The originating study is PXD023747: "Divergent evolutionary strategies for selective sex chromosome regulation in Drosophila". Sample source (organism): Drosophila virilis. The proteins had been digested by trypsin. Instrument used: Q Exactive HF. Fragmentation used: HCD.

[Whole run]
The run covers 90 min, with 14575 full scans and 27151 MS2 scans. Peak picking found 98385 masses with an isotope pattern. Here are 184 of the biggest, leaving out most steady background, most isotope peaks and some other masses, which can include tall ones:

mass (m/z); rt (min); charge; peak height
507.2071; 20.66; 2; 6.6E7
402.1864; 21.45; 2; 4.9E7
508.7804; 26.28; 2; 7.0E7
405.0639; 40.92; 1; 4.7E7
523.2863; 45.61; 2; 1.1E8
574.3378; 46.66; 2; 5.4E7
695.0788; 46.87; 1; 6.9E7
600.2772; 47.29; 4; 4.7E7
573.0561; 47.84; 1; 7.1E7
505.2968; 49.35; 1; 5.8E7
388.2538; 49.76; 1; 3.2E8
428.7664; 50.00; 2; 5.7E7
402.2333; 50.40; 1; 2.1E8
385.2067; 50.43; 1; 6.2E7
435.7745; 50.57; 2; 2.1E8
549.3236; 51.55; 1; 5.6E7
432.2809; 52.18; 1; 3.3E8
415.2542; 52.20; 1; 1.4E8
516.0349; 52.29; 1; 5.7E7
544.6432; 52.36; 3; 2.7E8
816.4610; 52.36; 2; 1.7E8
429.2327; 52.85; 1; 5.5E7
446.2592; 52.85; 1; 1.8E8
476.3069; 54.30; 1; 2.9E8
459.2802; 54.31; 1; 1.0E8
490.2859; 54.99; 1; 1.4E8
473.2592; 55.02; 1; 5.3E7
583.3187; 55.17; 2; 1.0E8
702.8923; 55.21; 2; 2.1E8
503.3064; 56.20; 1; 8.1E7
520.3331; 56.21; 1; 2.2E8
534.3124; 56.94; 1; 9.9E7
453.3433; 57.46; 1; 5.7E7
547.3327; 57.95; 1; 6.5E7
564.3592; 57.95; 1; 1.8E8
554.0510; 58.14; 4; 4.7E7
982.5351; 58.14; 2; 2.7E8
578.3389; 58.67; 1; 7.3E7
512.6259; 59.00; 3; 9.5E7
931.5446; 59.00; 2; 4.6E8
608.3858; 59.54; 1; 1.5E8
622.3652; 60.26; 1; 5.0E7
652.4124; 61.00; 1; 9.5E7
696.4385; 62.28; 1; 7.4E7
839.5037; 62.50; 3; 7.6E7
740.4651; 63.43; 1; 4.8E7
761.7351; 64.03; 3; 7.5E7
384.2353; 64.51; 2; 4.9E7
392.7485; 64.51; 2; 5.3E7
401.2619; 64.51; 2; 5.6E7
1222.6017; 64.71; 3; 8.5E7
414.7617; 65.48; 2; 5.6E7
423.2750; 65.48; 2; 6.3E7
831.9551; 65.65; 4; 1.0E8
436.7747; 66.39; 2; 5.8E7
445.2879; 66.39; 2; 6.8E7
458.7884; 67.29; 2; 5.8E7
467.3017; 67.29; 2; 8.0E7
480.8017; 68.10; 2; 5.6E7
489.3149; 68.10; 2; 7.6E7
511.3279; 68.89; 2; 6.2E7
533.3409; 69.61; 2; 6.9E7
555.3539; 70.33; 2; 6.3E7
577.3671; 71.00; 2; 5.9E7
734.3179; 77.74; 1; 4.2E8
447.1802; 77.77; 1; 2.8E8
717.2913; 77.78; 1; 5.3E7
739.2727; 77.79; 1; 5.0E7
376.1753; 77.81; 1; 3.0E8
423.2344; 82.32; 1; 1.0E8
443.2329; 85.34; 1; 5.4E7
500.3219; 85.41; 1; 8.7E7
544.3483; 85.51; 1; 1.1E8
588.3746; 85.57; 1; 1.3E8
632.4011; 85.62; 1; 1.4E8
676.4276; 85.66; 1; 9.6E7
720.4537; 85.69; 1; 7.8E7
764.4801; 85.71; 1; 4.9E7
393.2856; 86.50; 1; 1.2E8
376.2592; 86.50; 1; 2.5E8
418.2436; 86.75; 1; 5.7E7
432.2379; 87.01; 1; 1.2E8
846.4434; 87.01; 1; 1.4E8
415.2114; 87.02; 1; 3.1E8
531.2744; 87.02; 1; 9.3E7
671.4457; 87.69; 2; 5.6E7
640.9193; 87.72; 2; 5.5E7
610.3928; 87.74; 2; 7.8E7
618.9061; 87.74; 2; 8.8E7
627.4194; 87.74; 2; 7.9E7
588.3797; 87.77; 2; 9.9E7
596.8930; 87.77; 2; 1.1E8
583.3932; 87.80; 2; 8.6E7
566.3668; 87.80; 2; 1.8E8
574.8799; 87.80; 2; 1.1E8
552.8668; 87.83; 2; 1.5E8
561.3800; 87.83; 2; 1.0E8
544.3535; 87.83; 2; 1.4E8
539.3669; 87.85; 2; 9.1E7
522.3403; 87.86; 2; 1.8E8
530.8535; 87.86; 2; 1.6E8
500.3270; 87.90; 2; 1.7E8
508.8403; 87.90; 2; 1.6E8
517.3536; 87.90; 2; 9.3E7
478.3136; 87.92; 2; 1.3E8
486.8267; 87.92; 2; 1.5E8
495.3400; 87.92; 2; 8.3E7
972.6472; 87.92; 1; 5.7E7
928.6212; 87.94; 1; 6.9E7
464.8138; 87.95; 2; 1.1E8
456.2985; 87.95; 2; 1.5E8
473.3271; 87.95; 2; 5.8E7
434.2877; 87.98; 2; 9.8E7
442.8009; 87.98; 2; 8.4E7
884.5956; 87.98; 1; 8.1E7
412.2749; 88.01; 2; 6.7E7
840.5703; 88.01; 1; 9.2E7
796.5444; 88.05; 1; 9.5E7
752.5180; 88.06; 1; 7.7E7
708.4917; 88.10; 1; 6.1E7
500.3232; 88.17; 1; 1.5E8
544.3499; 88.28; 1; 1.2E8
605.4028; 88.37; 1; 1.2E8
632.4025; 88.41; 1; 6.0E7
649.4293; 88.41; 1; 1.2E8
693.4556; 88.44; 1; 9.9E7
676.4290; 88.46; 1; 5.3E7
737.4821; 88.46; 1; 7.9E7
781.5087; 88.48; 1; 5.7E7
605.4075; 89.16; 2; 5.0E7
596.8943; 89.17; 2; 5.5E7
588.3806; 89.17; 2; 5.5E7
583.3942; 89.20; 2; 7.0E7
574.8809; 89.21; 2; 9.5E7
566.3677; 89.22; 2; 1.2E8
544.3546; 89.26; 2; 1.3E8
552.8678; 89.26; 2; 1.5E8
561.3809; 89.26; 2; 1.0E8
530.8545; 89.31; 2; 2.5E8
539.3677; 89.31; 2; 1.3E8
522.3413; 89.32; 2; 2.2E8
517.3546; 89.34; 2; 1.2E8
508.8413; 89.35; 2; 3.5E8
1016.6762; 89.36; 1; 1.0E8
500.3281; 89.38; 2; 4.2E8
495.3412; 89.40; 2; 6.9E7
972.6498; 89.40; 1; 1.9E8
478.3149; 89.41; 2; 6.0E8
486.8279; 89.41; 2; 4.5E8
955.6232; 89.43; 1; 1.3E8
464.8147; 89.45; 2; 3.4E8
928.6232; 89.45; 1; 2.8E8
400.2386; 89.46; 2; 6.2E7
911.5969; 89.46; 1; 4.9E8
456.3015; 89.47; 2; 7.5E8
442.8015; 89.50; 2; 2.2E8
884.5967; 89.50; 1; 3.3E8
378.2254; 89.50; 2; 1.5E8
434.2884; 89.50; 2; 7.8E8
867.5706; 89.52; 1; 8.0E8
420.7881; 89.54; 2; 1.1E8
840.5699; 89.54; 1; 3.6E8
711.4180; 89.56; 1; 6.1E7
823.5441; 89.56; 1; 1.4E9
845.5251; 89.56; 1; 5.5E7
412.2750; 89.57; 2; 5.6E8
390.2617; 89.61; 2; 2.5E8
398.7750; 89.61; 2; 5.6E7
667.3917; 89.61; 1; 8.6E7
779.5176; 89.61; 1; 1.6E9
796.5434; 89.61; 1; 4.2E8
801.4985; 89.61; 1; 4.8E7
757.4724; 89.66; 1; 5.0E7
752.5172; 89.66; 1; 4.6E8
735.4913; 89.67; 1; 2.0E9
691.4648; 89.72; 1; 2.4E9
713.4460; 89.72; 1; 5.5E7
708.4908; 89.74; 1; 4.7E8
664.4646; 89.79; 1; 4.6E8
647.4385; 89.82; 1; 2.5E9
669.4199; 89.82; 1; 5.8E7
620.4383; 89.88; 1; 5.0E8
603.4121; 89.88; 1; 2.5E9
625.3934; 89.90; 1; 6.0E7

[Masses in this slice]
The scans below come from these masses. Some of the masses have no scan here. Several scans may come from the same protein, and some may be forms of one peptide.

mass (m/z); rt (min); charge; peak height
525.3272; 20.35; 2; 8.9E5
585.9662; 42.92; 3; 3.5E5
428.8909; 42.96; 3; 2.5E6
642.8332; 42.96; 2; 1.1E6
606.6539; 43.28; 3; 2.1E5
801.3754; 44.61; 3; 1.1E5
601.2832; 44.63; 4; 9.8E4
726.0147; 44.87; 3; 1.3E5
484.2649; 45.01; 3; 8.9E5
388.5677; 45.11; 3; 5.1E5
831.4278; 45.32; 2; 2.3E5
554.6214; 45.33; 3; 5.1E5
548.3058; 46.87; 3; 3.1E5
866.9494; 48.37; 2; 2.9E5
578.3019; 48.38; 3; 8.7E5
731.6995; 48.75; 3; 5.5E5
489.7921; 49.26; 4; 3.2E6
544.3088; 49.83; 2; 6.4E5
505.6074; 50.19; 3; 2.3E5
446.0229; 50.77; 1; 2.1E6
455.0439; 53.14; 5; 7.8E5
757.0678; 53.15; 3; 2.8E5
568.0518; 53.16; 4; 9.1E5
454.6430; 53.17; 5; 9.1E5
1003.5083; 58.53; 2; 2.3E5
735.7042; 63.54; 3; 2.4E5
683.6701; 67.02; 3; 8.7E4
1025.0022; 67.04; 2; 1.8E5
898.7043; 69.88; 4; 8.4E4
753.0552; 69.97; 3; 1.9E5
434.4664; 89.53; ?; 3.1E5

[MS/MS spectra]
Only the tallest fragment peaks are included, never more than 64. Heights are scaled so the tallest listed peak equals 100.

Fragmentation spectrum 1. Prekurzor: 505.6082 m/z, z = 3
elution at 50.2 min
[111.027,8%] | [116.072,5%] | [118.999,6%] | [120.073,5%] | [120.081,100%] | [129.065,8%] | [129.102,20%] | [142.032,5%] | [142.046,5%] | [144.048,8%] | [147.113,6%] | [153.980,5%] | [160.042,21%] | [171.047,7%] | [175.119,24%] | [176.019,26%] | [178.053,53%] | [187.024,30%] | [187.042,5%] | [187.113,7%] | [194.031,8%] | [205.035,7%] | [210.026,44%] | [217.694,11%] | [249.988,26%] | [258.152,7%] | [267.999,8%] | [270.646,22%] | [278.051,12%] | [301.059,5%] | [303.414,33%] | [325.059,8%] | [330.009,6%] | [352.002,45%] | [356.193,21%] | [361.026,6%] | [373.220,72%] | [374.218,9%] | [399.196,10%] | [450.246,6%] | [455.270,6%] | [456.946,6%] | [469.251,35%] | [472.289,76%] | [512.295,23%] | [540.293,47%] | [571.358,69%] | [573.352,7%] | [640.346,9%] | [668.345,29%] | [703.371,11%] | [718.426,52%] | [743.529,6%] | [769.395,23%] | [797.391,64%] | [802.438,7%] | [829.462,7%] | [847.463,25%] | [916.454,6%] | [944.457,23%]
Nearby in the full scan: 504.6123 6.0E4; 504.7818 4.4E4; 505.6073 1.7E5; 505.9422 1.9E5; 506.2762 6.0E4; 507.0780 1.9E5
Sequences that fit: {"RTPGGAQEFVVPTR": "confident"}
From: Uncharacterized protein, isoform A (Dvir\GJ17510, B4LQX8)
Annotated peaks: {"120.081": "imm. F", "129.065": "int GA", "175.119": "y1", "187.113": "y3 2+", "258.152": "b2", "270.646": "b6 2+", "356.193": "y3-NH3", "373.220": "y3", "399.196": "b8 2+", "455.270": "y4-NH3", "469.251": "b5", "472.289": "y4", "512.295": "a6", "540.293": "b6", "571.358": "y5", "668.345": "b7", "718.426": "y6", "769.395": "a8", "797.391": "b8", "829.462": "y7-H2O", "847.463": "y7", "944.457": "b9"}

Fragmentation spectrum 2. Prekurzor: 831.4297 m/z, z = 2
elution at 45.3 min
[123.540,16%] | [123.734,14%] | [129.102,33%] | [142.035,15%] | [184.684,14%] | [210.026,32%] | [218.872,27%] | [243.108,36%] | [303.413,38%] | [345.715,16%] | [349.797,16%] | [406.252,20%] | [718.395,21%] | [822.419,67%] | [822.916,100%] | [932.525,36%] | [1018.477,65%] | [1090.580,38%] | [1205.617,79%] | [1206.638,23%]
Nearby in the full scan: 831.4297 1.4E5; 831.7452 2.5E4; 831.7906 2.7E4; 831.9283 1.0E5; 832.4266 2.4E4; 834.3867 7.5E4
Sequences that fit: {"QNTIDSATIKENTAR": "fairly confident"}
From: MAP/microtubule affinity-regulating kinase 3 (Dvir\GJ20472, B4LNW1)
Annotated peaks: {"243.108": "b2", "718.395": "y6", "822.419": "p-H2O 2+", "822.916": "p-NH3 2+", "932.525": "y8", "1090.580": "y10", "1205.617": "y11"}

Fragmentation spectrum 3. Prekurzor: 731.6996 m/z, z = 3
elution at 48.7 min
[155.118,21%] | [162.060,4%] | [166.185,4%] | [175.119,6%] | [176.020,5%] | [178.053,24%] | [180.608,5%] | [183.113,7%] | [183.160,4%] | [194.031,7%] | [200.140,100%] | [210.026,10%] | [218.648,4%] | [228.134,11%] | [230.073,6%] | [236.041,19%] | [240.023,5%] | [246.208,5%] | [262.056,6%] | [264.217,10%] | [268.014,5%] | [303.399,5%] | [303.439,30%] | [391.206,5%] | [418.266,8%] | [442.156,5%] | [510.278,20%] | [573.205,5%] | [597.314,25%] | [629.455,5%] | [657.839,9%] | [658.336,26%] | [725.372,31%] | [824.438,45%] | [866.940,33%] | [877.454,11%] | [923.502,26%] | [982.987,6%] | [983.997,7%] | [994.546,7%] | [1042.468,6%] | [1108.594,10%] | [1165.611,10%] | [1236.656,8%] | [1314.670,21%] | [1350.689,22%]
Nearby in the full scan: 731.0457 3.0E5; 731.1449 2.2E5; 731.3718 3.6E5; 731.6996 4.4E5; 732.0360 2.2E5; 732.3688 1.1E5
Sequences that fit: {"NISGNEAGVNAGNAVVQSPTHR at M+1": "confident"}
From: MAP/microtubule affinity-regulating kinase 3 (Dvir\GJ20472, B4LNW1)
Annotated peaks: {"175.119": "y1", "200.140": "a2", "228.134": "b2", "510.278": "y4", "597.314": "y5", "725.372": "y6", "824.438": "y7", "923.502": "y8", "982.987": "y20 2+", "994.546": "y9", "1108.594": "y10", "1165.611": "y11", "1236.656": "y12", "1350.689": "y13"}

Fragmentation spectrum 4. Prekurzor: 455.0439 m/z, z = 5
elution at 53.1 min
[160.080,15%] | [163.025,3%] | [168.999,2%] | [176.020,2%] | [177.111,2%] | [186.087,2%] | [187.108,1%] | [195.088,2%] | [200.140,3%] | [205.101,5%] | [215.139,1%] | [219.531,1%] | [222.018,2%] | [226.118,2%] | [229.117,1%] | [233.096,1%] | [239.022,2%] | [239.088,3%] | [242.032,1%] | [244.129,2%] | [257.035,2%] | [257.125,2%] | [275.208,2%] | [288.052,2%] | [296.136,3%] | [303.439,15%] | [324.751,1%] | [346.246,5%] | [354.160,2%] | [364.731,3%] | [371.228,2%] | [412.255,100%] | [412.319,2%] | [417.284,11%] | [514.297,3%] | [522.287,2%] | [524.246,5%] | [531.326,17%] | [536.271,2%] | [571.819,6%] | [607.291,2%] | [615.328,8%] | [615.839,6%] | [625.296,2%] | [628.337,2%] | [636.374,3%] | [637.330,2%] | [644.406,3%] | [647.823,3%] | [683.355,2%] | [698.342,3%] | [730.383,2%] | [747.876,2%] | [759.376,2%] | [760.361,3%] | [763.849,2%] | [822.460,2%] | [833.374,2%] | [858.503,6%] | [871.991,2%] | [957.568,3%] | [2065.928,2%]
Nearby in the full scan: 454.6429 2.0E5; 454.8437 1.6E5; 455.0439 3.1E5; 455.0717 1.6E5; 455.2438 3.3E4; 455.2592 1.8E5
Sequences that fit: {"MTTGHVEIEADKVDVLNAAKK at M+2": "confident"}
From: Uncharacterized protein, isoform A (Dvir\GJ17510, B4LQX8)
Annotated peaks: {"205.101": "a2", "233.096": "b2", "257.125": "int NAA", "275.208": "y2", "296.136": "int TGH", "346.246": "y3", "417.284": "y4", "514.297": "y5-NH3", "531.326": "y5", "636.374": "y12 2+", "644.406": "y6", "763.849": "b14 2+", "858.503": "y8", "957.568": "y9"}

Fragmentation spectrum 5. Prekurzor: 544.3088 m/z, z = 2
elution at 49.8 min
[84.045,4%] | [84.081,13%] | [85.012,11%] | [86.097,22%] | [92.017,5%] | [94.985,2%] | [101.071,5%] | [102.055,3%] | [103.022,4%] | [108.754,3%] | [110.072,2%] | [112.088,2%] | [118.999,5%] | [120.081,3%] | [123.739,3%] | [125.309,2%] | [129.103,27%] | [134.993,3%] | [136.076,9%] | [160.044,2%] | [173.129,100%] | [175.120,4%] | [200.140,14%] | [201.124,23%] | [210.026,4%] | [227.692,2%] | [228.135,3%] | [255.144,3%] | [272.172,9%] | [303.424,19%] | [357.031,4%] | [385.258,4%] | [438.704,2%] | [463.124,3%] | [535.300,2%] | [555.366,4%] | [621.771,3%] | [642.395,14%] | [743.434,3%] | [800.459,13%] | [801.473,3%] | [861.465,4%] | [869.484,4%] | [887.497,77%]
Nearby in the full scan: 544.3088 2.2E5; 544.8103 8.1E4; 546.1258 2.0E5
Sequences that fit: {"TVSGTSGIIPR": "confident"}
From: MAP/microtubule affinity-regulating kinase 3 (Dvir\GJ20472, B4LNW1)
Annotated peaks: {"86.097": "imm. L/I", "112.088": "imm. R-NH3", "173.129": "a2", "175.120": "y1", "201.124": "b2", "255.144": "y2-NH3", "272.172": "y2", "385.258": "y3", "535.300": "p-H2O 2+", "555.366": "y5", "642.395": "y6", "743.434": "y7", "800.459": "y8", "869.484": "y9-H2O", "887.497": "y9"}

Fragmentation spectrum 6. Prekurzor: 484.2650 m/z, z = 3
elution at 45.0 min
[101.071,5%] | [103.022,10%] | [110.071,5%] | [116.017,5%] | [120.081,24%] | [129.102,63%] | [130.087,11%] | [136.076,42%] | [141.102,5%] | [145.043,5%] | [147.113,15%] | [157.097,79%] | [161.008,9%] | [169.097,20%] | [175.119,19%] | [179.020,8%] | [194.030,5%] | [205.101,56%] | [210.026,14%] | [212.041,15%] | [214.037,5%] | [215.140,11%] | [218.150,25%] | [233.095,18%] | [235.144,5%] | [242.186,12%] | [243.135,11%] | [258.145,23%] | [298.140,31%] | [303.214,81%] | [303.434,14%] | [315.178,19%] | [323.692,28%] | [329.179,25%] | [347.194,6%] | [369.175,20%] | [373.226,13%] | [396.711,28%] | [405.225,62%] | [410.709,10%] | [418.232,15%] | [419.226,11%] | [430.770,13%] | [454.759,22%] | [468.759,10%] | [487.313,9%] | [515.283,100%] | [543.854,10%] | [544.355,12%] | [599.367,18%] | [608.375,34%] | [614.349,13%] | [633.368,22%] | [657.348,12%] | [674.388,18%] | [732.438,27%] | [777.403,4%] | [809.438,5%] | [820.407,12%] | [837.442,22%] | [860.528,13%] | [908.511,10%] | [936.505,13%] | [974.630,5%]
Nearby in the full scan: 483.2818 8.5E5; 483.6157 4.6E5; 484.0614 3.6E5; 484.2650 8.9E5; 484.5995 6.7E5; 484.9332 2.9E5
Sequences that fit: {"KRNQFYVPAEAK": "confident"}
From: Large ribosomal subunit protein uL30 (Dvir\GJ17944, B4M9C2)
Annotated peaks: {"101.071": "imm. Q", "120.081": "imm. F", "129.102": "y1-H2O", "130.087": "y1-NH3", "136.076": "imm. Y", "147.113": "y1", "218.150": "y2", "258.145": "y5 2+", "298.140": "int PAE", "329.179": "y3-H2O", "347.194": "y3", "369.175": "int PAEA", "410.709": "b6-NH3 2+", "418.232": "y4", "419.226": "b6 2+", "468.759": "b7 2+", "515.283": "y5", "614.349": "y6", "657.348": "b5-NH3", "777.403": "y7", "809.438": "a6", "820.407": "b6-NH3", "837.442": "b6", "908.511": "a7", "936.505": "b7"}

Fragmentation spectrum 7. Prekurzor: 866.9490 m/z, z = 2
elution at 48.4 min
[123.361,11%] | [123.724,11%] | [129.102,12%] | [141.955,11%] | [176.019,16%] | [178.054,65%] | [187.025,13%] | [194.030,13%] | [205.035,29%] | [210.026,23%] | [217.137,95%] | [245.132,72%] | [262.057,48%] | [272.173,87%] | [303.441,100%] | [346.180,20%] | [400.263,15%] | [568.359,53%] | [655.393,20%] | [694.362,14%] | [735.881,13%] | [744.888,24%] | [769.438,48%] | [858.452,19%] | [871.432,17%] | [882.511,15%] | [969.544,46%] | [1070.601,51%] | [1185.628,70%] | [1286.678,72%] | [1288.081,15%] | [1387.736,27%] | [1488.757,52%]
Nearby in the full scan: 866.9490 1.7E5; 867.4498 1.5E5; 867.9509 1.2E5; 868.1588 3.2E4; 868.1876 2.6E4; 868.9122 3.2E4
Sequences that fit: {"MLTTTDTSLNSPAKPR": "confident"}
From: MAP/microtubule affinity-regulating kinase 3 (Dvir\GJ20472, B4LNW1)
Annotated peaks: {"217.137": "a2", "245.132": "b2", "272.173": "y2", "346.180": "b3", "400.263": "y3", "568.359": "y5", "655.393": "y6", "694.362": "y13 2+", "735.881": "y14-H2O 2+", "744.888": "y14 2+", "769.438": "y7", "858.452": "p-NH3 2+", "882.511": "y8", "969.544": "y9", "1070.601": "y10", "1185.628": "y11", "1286.678": "y12", "1387.736": "y13", "1488.757": "y14"}

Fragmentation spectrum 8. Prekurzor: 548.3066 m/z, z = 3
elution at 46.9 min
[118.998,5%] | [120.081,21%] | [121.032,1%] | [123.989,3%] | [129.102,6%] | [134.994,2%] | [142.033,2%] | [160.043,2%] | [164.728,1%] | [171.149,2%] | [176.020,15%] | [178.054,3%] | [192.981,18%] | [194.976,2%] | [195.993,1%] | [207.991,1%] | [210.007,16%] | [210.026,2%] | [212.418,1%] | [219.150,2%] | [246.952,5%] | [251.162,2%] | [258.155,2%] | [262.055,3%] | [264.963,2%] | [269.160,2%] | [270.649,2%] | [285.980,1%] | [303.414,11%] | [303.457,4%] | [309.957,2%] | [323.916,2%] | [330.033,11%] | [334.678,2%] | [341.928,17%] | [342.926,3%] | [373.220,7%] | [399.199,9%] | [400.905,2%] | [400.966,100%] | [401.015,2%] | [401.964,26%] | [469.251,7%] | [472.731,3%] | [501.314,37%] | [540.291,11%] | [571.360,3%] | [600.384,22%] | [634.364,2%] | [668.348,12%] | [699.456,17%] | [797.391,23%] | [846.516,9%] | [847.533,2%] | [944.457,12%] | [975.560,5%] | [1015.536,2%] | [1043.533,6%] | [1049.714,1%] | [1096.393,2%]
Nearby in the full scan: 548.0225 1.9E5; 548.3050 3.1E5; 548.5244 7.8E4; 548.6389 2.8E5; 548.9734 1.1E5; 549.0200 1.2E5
Compared with scan 1, this peptide measures about 128.10 Da heavier. The peaks in common include that scan's b2, b5, b6, b6 2+, b7, b8, b8 2+ and b9. Shifted by that mass, divided by the ion's charge: that scan's y3 to 501.314 (y4 here), y3 2+ to 251.162 (y4 2+ here), y4 to 600.384 (y5 here), y5 to 699.456 (y6 here), y6 to 846.516 (y7 here).
Sequences that fit: {"RTPGGAQEFVVPTRK": "confident"}
From: Uncharacterized protein, isoform A (Dvir\GJ17510, B4LQX8)
Annotated peaks: {"120.081": "imm. F", "129.102": "y1-H2O", "251.162": "y4 2+", "258.155": "b2", "270.649": "b6 2+", "334.678": "b7 2+", "399.199": "b8 2+", "469.251": "b5", "472.731": "b9 2+", "501.314": "y4", "540.291": "b6", "600.384": "y5", "668.348": "b7", "699.456": "y6", "797.391": "b8", "846.516": "y7", "944.457": "b9", "975.560": "y8", "1015.536": "a10", "1043.533": "b10"}

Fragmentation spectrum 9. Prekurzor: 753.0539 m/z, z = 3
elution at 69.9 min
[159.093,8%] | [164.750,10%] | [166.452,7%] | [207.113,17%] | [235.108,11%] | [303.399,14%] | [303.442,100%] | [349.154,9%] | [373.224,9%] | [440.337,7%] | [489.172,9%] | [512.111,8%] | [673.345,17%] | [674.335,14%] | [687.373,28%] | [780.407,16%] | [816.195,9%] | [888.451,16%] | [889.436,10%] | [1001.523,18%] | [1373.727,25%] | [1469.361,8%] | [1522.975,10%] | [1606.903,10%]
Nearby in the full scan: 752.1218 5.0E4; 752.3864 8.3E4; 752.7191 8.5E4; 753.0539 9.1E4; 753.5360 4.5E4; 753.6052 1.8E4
Sequences that fit: {"YASNFLWPFKLNTPTGGWR at M+2": "fairly confident"}
From: Large ribosomal subunit protein uL30 (Dvir\GJ17944, B4M9C2)
Annotated peaks: {"159.093": "imm. W", "207.113": "a2", "235.108": "b2", "349.154": "int SNF", "373.224": "int PFK", "673.345": "y6", "687.373": "y12 2+", "780.407": "y13 2+", "1001.523": "y9", "1373.727": "y12"}

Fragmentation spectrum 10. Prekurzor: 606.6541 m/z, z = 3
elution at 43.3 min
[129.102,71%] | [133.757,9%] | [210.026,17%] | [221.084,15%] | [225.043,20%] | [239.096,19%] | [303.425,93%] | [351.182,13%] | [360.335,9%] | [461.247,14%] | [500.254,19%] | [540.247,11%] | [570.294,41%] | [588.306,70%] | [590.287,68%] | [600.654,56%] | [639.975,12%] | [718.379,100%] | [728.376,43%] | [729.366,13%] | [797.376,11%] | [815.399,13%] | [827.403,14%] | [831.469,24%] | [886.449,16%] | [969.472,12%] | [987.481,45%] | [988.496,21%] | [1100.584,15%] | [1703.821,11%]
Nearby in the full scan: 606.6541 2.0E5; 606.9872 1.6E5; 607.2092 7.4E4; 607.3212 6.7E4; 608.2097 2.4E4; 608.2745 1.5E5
Sequences that fit: {"RQNTIDSATIKENTAR": "confident"}
From: MAP/microtubule affinity-regulating kinase 3 (Dvir\GJ20472, B4LNW1)
Annotated peaks: {"351.182": "y6-NH3 2+", "461.247": "y4", "500.254": "b4", "590.287": "y5", "600.654": "p-H2O 3+", "718.379": "y6", "728.376": "b6", "797.376": "b7-H2O", "815.399": "b7", "831.469": "y7", "886.449": "b8", "969.472": "b9-H2O", "987.481": "b9", "1100.584": "b10"}

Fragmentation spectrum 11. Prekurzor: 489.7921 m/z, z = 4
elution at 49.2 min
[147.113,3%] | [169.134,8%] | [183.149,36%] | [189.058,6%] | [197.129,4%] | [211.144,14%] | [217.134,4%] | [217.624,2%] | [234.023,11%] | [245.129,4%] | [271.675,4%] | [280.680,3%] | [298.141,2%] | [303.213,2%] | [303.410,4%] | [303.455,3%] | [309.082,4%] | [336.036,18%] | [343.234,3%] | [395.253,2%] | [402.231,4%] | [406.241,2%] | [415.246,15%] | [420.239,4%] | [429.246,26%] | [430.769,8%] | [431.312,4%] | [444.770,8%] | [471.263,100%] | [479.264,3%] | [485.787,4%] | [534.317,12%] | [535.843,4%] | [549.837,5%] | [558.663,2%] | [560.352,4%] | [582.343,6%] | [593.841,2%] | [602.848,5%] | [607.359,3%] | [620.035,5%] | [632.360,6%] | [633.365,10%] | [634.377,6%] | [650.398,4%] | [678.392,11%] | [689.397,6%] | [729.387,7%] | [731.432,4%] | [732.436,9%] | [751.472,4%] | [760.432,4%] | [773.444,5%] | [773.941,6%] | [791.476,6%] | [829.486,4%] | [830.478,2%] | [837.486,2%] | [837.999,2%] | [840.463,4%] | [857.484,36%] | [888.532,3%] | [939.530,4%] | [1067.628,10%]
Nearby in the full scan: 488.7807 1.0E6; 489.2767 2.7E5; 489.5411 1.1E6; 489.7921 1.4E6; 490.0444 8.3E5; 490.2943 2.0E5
Sequences that fit: {"VAVSAIPAFQLPNKSRQK at M+2": "tentative"}
From: MAP/microtubule affinity-regulating kinase 3 (Dvir\GJ20472, B4LNW1), if the peptide is right
Annotated peaks: {"147.113": "y1", "420.239": "y7-H2O 2+", "429.246": "y7 2+", "485.787": "y8 2+", "760.432": "y6", "840.463": "y7-NH3", "857.484": "y7"}

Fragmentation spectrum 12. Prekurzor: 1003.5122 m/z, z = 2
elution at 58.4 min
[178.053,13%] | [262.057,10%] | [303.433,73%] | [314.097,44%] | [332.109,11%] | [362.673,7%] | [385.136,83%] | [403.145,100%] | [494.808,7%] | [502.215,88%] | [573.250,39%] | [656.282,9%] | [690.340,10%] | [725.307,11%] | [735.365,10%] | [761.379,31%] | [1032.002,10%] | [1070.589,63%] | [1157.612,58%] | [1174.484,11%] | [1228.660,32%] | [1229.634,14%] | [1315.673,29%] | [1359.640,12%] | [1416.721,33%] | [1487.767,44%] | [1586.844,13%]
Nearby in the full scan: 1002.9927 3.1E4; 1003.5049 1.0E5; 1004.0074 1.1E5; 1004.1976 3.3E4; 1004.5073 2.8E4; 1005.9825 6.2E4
Sequences that fit: unidentified

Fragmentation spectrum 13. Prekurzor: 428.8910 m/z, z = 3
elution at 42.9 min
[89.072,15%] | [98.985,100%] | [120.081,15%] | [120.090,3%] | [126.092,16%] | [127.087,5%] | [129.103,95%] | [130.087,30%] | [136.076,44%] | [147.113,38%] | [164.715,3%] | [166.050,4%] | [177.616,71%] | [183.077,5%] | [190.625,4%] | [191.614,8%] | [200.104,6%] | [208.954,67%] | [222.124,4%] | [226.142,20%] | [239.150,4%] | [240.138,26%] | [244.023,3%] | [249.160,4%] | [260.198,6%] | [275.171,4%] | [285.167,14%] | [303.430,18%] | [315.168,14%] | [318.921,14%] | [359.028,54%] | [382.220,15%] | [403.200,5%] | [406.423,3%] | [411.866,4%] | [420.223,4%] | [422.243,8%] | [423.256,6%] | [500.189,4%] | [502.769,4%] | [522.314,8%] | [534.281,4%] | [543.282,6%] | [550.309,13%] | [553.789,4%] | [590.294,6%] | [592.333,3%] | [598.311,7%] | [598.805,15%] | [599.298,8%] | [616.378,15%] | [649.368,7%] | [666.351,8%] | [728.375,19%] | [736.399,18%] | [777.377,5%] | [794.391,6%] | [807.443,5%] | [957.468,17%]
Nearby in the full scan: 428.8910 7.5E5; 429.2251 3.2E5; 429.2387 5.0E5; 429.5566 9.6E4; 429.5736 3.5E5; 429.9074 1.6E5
Sequences that fit: {"AQKYQNEYIK": "confident"}
From: Large ribosomal subunit protein uL30 (Dvir\GJ17944, B4M9C2)
Annotated peaks: {"129.103": "y1-H2O", "130.087": "y1-NH3", "136.076": "imm. Y", "147.113": "y1", "183.077": "b2-NH3", "200.104": "b2", "260.198": "y2", "420.223": "int QKY", "423.256": "y3", "534.281": "y8-H2O 2+", "543.282": "y8 2+", "598.311": "y9-H2O 2+", "598.805": "y9-NH3 2+", "666.351": "y5", "777.377": "y6-NH3", "794.391": "y6", "957.468": "y7"}

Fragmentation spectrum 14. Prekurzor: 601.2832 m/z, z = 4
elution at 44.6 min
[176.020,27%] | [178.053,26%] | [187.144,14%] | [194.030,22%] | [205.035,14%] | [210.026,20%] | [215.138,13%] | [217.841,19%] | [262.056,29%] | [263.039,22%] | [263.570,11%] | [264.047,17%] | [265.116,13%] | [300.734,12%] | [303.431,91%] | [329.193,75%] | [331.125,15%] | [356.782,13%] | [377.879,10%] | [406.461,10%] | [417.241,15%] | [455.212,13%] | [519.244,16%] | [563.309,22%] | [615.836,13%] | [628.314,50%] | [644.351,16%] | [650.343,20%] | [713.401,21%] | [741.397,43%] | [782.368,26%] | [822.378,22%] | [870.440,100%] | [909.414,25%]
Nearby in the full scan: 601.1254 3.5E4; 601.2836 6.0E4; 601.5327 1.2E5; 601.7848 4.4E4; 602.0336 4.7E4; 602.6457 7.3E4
Sequences that fit: {"ARNNTALEYSGTSGASGDSPHPGR": "fairly confident"}
From: MAP/microtubule affinity-regulating kinase 3 (Dvir\GJ20472, B4LNW1)
Annotated peaks: {"329.193": "y3", "331.125": "int ASGD", "455.212": "y9 2+", "519.244": "y11 2+", "563.309": "y5", "628.314": "b6", "650.343": "y6", "713.401": "a7", "741.397": "b7", "822.378": "y8", "870.440": "b8", "909.414": "y9"}

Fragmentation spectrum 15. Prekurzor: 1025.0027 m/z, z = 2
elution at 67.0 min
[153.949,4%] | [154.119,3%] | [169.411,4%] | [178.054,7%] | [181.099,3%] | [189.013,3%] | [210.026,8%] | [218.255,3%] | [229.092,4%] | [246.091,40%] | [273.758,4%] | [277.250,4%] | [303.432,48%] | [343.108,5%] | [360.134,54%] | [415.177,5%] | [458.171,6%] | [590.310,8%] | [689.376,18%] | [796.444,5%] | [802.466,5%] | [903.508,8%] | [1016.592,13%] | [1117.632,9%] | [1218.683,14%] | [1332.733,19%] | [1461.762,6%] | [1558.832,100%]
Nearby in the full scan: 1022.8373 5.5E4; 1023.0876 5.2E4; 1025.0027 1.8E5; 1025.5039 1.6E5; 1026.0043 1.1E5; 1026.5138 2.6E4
Sequences that fit: {"MNNMPENTTLTIVGQVMR": "confident"}
From: Uncharacterized protein, isoform A (Dvir\GJ17510, B4LQX8)
Annotated peaks: {"229.092": "int NN", "246.091": "b2", "343.108": "b3-NH3", "360.134": "b3", "590.310": "y5", "689.376": "y6", "802.466": "y7", "903.508": "y8", "1016.592": "y9", "1117.632": "y10", "1218.683": "y11", "1332.733": "y12", "1461.762": "y13", "1558.832": "y14"}

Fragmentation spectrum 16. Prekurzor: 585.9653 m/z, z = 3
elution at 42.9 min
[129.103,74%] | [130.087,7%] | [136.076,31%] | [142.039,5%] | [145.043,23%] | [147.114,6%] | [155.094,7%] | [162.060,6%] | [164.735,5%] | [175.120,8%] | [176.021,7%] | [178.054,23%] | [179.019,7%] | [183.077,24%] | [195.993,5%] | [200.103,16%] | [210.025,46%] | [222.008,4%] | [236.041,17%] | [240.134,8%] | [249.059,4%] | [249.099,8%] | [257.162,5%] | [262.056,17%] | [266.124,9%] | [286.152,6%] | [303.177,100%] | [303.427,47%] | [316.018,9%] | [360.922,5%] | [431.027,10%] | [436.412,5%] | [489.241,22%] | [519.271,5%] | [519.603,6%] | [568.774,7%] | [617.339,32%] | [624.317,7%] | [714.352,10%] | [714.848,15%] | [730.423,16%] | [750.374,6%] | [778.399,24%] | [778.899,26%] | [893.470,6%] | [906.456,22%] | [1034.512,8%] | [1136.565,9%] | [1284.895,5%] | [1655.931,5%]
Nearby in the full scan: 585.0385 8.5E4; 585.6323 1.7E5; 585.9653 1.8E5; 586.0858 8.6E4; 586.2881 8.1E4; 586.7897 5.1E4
Sequences that fit: {"AQKYQNEYIKADQR at M+1": "confident"}
From: Large ribosomal subunit protein uL30 (Dvir\GJ17944, B4M9C2)
Annotated peaks: {"136.076": "imm. Y", "175.120": "y1", "183.077": "b2-NH3", "200.103": "b2", "286.152": "y2-NH3", "303.177": "y2", "489.241": "y4", "519.271": "y12 3+", "519.603": "y12 3+ isotope", "617.339": "y5", "714.352": "y11 2+", "714.848": "y11 2+ isotope", "730.423": "y6", "778.399": "y12 2+", "778.899": "y12 2+ isotope", "1136.565": "y9"}

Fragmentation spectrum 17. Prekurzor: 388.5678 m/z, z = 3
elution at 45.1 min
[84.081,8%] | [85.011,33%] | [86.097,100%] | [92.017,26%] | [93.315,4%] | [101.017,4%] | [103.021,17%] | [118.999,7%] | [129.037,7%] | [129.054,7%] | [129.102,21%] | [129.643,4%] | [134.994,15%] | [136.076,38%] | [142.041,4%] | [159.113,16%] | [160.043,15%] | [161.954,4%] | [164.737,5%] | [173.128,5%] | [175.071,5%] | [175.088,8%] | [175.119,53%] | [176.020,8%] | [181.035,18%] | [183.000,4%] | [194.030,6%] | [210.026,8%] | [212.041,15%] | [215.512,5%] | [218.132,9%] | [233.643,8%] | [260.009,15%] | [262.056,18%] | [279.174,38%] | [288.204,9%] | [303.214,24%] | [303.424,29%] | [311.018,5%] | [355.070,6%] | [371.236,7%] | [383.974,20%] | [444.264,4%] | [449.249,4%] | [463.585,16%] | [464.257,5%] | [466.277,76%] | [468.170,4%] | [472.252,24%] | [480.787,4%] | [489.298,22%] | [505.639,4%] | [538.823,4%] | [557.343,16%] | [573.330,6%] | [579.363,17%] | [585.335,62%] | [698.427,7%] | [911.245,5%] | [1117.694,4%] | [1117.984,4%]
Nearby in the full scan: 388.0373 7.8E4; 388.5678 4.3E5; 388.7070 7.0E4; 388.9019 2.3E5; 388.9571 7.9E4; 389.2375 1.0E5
Sequences that fit: {"SVRELIYKR": "confident"}
From: Large ribosomal subunit protein uL30 (Dvir\GJ17944, B4M9C2)
Annotated peaks: {"84.081": "imm. K-NH3", "86.097": "imm. L/I", "136.076": "imm. Y", "159.113": "a2", "175.119": "y1", "233.643": "y3 2+", "303.214": "y2", "449.249": "y3-NH3", "466.277": "y3", "472.252": "b4", "480.787": "y7-NH3 2+", "489.298": "y7 2+", "557.343": "a5", "579.363": "y4", "585.335": "b5", "698.427": "b6"}

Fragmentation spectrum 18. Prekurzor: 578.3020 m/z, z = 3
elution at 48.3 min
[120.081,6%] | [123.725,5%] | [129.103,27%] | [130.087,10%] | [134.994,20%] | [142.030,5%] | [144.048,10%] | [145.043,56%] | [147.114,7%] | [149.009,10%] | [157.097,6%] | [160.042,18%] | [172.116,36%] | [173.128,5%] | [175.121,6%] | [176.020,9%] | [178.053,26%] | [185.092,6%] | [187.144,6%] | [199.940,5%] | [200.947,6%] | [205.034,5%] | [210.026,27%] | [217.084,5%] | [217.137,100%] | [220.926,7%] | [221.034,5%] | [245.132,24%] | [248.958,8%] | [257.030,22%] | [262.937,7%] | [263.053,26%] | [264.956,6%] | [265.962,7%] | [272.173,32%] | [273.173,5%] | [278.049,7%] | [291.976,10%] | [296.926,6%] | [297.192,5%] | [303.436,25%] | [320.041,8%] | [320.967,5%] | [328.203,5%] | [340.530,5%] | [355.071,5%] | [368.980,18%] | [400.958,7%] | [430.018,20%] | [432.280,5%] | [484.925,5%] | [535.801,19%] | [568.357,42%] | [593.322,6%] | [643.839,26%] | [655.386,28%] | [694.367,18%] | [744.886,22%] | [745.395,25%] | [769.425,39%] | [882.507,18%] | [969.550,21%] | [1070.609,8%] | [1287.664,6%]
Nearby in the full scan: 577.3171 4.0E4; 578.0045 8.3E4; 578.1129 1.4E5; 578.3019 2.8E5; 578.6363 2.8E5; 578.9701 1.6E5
The same neutral mass as scan 7, in a different charge state and at about the same time. Recurring here: scan 7's y5, y6, y7, y8, y9, y10, y13 2+ and y14 2+.
Sequences that fit: {"MLTTTDTSLNSPAKPR": "confident"}
From: MAP/microtubule affinity-regulating kinase 3 (Dvir\GJ20472, B4LNW1)
Annotated peaks: {"157.097": "int SP-CO", "175.121": "y1", "185.092": "int SP", "217.084": "int TD", "217.137": "a2", "245.132": "b2", "272.173": "y2", "297.192": "int PAK", "328.203": "y6 2+", "535.801": "y10 2+", "568.357": "y5", "593.322": "y11 2+", "643.839": "y12 2+", "655.386": "y6", "694.367": "y13 2+", "744.886": "y14 2+", "745.395": "y14 2+ isotope", "769.425": "y7", "882.507": "y8", "969.550": "y9", "1070.609": "y10"}

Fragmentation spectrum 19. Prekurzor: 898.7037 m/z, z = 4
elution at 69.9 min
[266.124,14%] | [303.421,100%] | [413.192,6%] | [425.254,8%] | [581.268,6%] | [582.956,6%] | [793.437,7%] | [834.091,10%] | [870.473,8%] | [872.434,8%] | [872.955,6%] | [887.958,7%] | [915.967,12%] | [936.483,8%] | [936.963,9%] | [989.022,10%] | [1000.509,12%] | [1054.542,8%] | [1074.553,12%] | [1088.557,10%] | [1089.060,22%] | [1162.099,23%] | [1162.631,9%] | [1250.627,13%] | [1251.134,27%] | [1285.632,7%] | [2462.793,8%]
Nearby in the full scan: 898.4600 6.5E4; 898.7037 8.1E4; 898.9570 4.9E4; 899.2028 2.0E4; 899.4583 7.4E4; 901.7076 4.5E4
Sequences that fit: {"AGHFYSLVQSPQQFKQMLMSGGIDRYFQVAR at M+2": "tentative"}
From: Uncharacterized protein, isoform A (Dvir\GJ17510, B4LQX8), if the peptide is right
Annotated peaks: {"266.124": "b3", "413.192": "b4", "834.091": "y21 3+", "872.434": "y15 2+", "1000.509": "y17 2+", "1054.542": "y8", "1250.627": "y21 2+", "1251.134": "y21 2+ isotope", "1285.632": "y22-NH3 2+"}

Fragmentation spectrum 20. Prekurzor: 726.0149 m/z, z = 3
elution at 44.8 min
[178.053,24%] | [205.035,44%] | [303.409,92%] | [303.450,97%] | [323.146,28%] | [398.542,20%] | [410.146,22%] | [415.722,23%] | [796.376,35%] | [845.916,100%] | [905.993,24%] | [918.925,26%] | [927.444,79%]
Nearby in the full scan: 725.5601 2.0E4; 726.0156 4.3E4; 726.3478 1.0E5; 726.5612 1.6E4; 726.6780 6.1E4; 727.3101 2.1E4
Sequences that fit: {"ANHYVNGGDFGNREDKINR": "tentative"}
From: Large ribosomal subunit protein uL30 (Dvir\GJ17944, B4M9C2), if the peptide is right
Annotated peaks: {"323.146": "b3", "796.376": "y14 2+", "845.916": "y15 2+", "918.925": "y16-NH3 2+", "927.444": "y16 2+"}

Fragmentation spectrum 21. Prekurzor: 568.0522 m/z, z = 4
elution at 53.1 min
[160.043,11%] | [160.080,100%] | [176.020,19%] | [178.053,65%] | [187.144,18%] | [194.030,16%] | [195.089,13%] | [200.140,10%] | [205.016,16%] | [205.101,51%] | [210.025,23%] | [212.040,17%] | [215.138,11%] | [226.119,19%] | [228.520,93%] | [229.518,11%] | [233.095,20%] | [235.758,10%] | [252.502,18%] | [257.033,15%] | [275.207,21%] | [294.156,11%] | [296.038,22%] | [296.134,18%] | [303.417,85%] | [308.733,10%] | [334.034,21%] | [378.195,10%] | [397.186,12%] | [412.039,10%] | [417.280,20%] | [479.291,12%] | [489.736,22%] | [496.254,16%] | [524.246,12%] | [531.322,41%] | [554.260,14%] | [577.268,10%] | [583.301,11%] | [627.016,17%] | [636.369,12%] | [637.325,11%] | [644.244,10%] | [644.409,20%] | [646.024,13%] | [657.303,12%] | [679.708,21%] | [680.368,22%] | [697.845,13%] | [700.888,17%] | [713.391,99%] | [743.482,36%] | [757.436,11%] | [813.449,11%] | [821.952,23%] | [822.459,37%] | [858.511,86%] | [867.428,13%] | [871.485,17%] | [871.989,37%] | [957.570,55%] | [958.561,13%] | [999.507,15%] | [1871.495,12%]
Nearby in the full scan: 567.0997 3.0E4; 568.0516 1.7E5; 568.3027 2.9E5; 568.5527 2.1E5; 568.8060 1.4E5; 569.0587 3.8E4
Sequences that fit: {"MTTGHVEIEADKVDVLNAAKK": "confident"}
From: Uncharacterized protein, isoform A (Dvir\GJ17510, B4LQX8)
Annotated peaks: {"205.101": "a2", "233.095": "b2", "275.207": "y2", "294.156": "int GHV", "296.134": "int TGH", "397.186": "int TTGH", "417.280": "y4", "479.291": "y9 2+", "531.322": "y5", "627.016": "y17 3+", "636.369": "y12 2+", "644.409": "y6", "646.024": "y18 3+", "679.708": "y19 3+", "697.845": "b13-NH3 2+", "700.888": "y13 2+", "713.391": "y20 3+", "743.482": "y7", "757.436": "y14 2+", "813.449": "y15-NH3 2+", "821.952": "y15 2+", "822.459": "y15 2+ isotope", "858.511": "y8", "871.485": "y16 2+", "957.570": "y9"}

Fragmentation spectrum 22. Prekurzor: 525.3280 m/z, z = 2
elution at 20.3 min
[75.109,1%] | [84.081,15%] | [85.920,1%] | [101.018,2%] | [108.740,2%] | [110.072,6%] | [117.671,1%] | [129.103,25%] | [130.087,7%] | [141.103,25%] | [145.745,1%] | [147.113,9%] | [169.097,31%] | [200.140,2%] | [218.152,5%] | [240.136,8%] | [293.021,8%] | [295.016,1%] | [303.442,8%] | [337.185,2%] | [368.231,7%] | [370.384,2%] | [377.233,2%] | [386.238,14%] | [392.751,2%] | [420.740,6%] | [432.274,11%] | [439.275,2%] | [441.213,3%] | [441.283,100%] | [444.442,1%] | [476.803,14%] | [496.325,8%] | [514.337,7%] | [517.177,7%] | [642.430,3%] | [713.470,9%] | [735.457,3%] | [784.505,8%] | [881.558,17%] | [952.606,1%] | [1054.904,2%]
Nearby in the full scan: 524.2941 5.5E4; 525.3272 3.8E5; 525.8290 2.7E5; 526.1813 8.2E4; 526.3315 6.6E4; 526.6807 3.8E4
Sequences that fit: {"PAPAAKKPAAK": "confident"}
From: Large ribosomal subunit protein uL30 (Dvir\GJ17944, B4M9C2)
Annotated peaks: {"84.081": "imm. K-NH3", "129.103": "y1-H2O", "130.087": "y1-NH3", "141.103": "a2", "147.113": "y1", "169.097": "b2", "200.140": "y2-H2O", "218.152": "y2", "240.136": "int APA", "337.185": "b4", "368.231": "y4-H2O", "386.238": "y4", "392.751": "y8 2+", "441.283": "y9 2+", "476.803": "y10 2+", "496.325": "int PAAKK", "514.337": "y5", "642.430": "y6", "713.470": "y7", "784.505": "y8", "881.558": "y9", "952.606": "y10"}

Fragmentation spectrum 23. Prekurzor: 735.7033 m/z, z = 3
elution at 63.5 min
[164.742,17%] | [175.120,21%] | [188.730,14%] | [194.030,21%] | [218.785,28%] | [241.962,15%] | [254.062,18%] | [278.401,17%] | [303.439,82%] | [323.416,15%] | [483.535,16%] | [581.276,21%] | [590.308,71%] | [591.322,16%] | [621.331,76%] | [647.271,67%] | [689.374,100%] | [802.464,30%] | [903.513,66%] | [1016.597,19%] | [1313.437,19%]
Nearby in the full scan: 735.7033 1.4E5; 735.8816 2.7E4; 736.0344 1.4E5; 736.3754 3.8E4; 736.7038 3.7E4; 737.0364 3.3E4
Relative to scan 15, the neutral mass is about 156.10 Da heavier. Shared peaks include that scan's y5, y6, y7, y8 and y9.
Sequences that fit: {"RMNNMPENTTLTIVGQVMR": "fairly confident"}
From: Uncharacterized protein, isoform A (Dvir\GJ17510, B4LQX8)
Annotated peaks: {"175.120": "y1", "590.308": "y5", "647.271": "b5", "689.374": "y6", "802.464": "y7", "903.513": "y8", "1016.597": "y9"}

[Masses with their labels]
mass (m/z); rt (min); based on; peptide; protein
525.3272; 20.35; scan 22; PAPAAKKPAAK; Large ribosomal subunit protein uL30 (B4M9C2)
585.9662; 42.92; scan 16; AQKYQNEYIKADQR at M+1; Large ribosomal subunit protein uL30 (B4M9C2)
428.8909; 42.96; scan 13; AQKYQNEYIK; Large ribosomal subunit protein uL30 (B4M9C2)
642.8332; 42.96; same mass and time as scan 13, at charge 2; AQKYQNEYIK; Large ribosomal subunit protein uL30 (B4M9C2)
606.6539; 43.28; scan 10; RQNTIDSATIKENTAR; MAP/microtubule affinity-regulating kinase 3 (B4LNW1)
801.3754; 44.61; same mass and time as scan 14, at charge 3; ARNNTALEYSGTSGASGDSPHPGR; MAP/microtubule affinity-regulating kinase 3 (B4LNW1)
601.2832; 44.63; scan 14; ARNNTALEYSGTSGASGDSPHPGR; MAP/microtubule affinity-regulating kinase 3 (B4LNW1)
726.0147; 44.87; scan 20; ANHYVNGGDFGNREDKINR (uncertain); Large ribosomal subunit protein uL30 (B4M9C2), if the peptide is right
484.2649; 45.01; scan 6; KRNQFYVPAEAK; Large ribosomal subunit protein uL30 (B4M9C2)
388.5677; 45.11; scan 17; SVRELIYKR; Large ribosomal subunit protein uL30 (B4M9C2)
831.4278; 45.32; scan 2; QNTIDSATIKENTAR; MAP/microtubule affinity-regulating kinase 3 (B4LNW1)
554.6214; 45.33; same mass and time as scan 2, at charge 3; QNTIDSATIKENTAR; MAP/microtubule affinity-regulating kinase 3 (B4LNW1)
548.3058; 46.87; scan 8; RTPGGAQEFVVPTRK; Uncharacterized protein, isoform A (B4LQX8)
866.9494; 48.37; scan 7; MLTTTDTSLNSPAKPR; MAP/microtubule affinity-regulating kinase 3 (B4LNW1)
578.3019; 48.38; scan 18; MLTTTDTSLNSPAKPR; MAP/microtubule affinity-regulating kinase 3 (B4LNW1)
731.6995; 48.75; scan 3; NISGNEAGVNAGNAVVQSPTHR at M+1; MAP/microtubule affinity-regulating kinase 3 (B4LNW1)
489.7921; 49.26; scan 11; VAVSAIPAFQLPNKSRQK at M+2 (only a guess); MAP/microtubule affinity-regulating kinase 3 (B4LNW1), if the peptide is right
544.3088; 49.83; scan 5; TVSGTSGIIPR; MAP/microtubule affinity-regulating kinase 3 (B4LNW1)
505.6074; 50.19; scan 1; RTPGGAQEFVVPTR; Uncharacterized protein, isoform A (B4LQX8)
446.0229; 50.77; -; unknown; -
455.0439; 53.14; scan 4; MTTGHVEIEADKVDVLNAAKK at M+2; Uncharacterized protein, isoform A (B4LQX8)
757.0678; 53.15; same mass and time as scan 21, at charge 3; MTTGHVEIEADKVDVLNAAKK; Uncharacterized protein, isoform A (B4LQX8)
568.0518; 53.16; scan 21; MTTGHVEIEADKVDVLNAAKK; Uncharacterized protein, isoform A (B4LQX8)
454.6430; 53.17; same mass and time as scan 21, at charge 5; MTTGHVEIEADKVDVLNAAKK; Uncharacterized protein, isoform A (B4LQX8)
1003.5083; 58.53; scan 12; unknown; -
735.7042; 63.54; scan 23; RMNNMPENTTLTIVGQVMR; Uncharacterized protein, isoform A (B4LQX8)
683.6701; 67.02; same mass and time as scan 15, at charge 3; MNNMPENTTLTIVGQVMR; Uncharacterized protein, isoform A (B4LQX8)
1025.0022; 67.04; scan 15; MNNMPENTTLTIVGQVMR; Uncharacterized protein, isoform A (B4LQX8)
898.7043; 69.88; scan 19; AGHFYSLVQSPQQFKQMLMSGGIDRYFQVAR at M+2 (uncertain); Uncharacterized protein, isoform A (B4LQX8), if the peptide is right
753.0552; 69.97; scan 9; YASNFLWPFKLNTPTGGWR at M+2; Large ribosomal subunit protein uL30 (B4M9C2)
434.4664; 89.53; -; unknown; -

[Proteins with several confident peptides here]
- Scans 1, 4, 8, 15, 21 and 23: 5 peptides of Uncharacterized protein, isoform A (Dvir\GJ17510, B4LQX8). These scans cover residues 149-167, 495-515 and 580-594 of its 1132 residues. Scan 19 may belong here too.
- Scans 2, 3, 5, 7, 10, 14 and 18: 6 peptides of MAP/microtubule affinity-regulating kinase 3 (Dvir\GJ20472, B4LNW1). These scans cover residues 820-841, 910-925, 940-955, 968-978 and 1058-1081 of its 1203 residues. Scan 11 may belong here too.
- Scans 6, 9, 13, 16, 17 and 22: 6 peptides of Large ribosomal subunit protein uL30 (Dvir\GJ17944, B4M9C2). These scans cover residues 2-12, 57-70, 80-91, 152-160 and 207-225 of its 252 residues. Scan 20 may belong here too.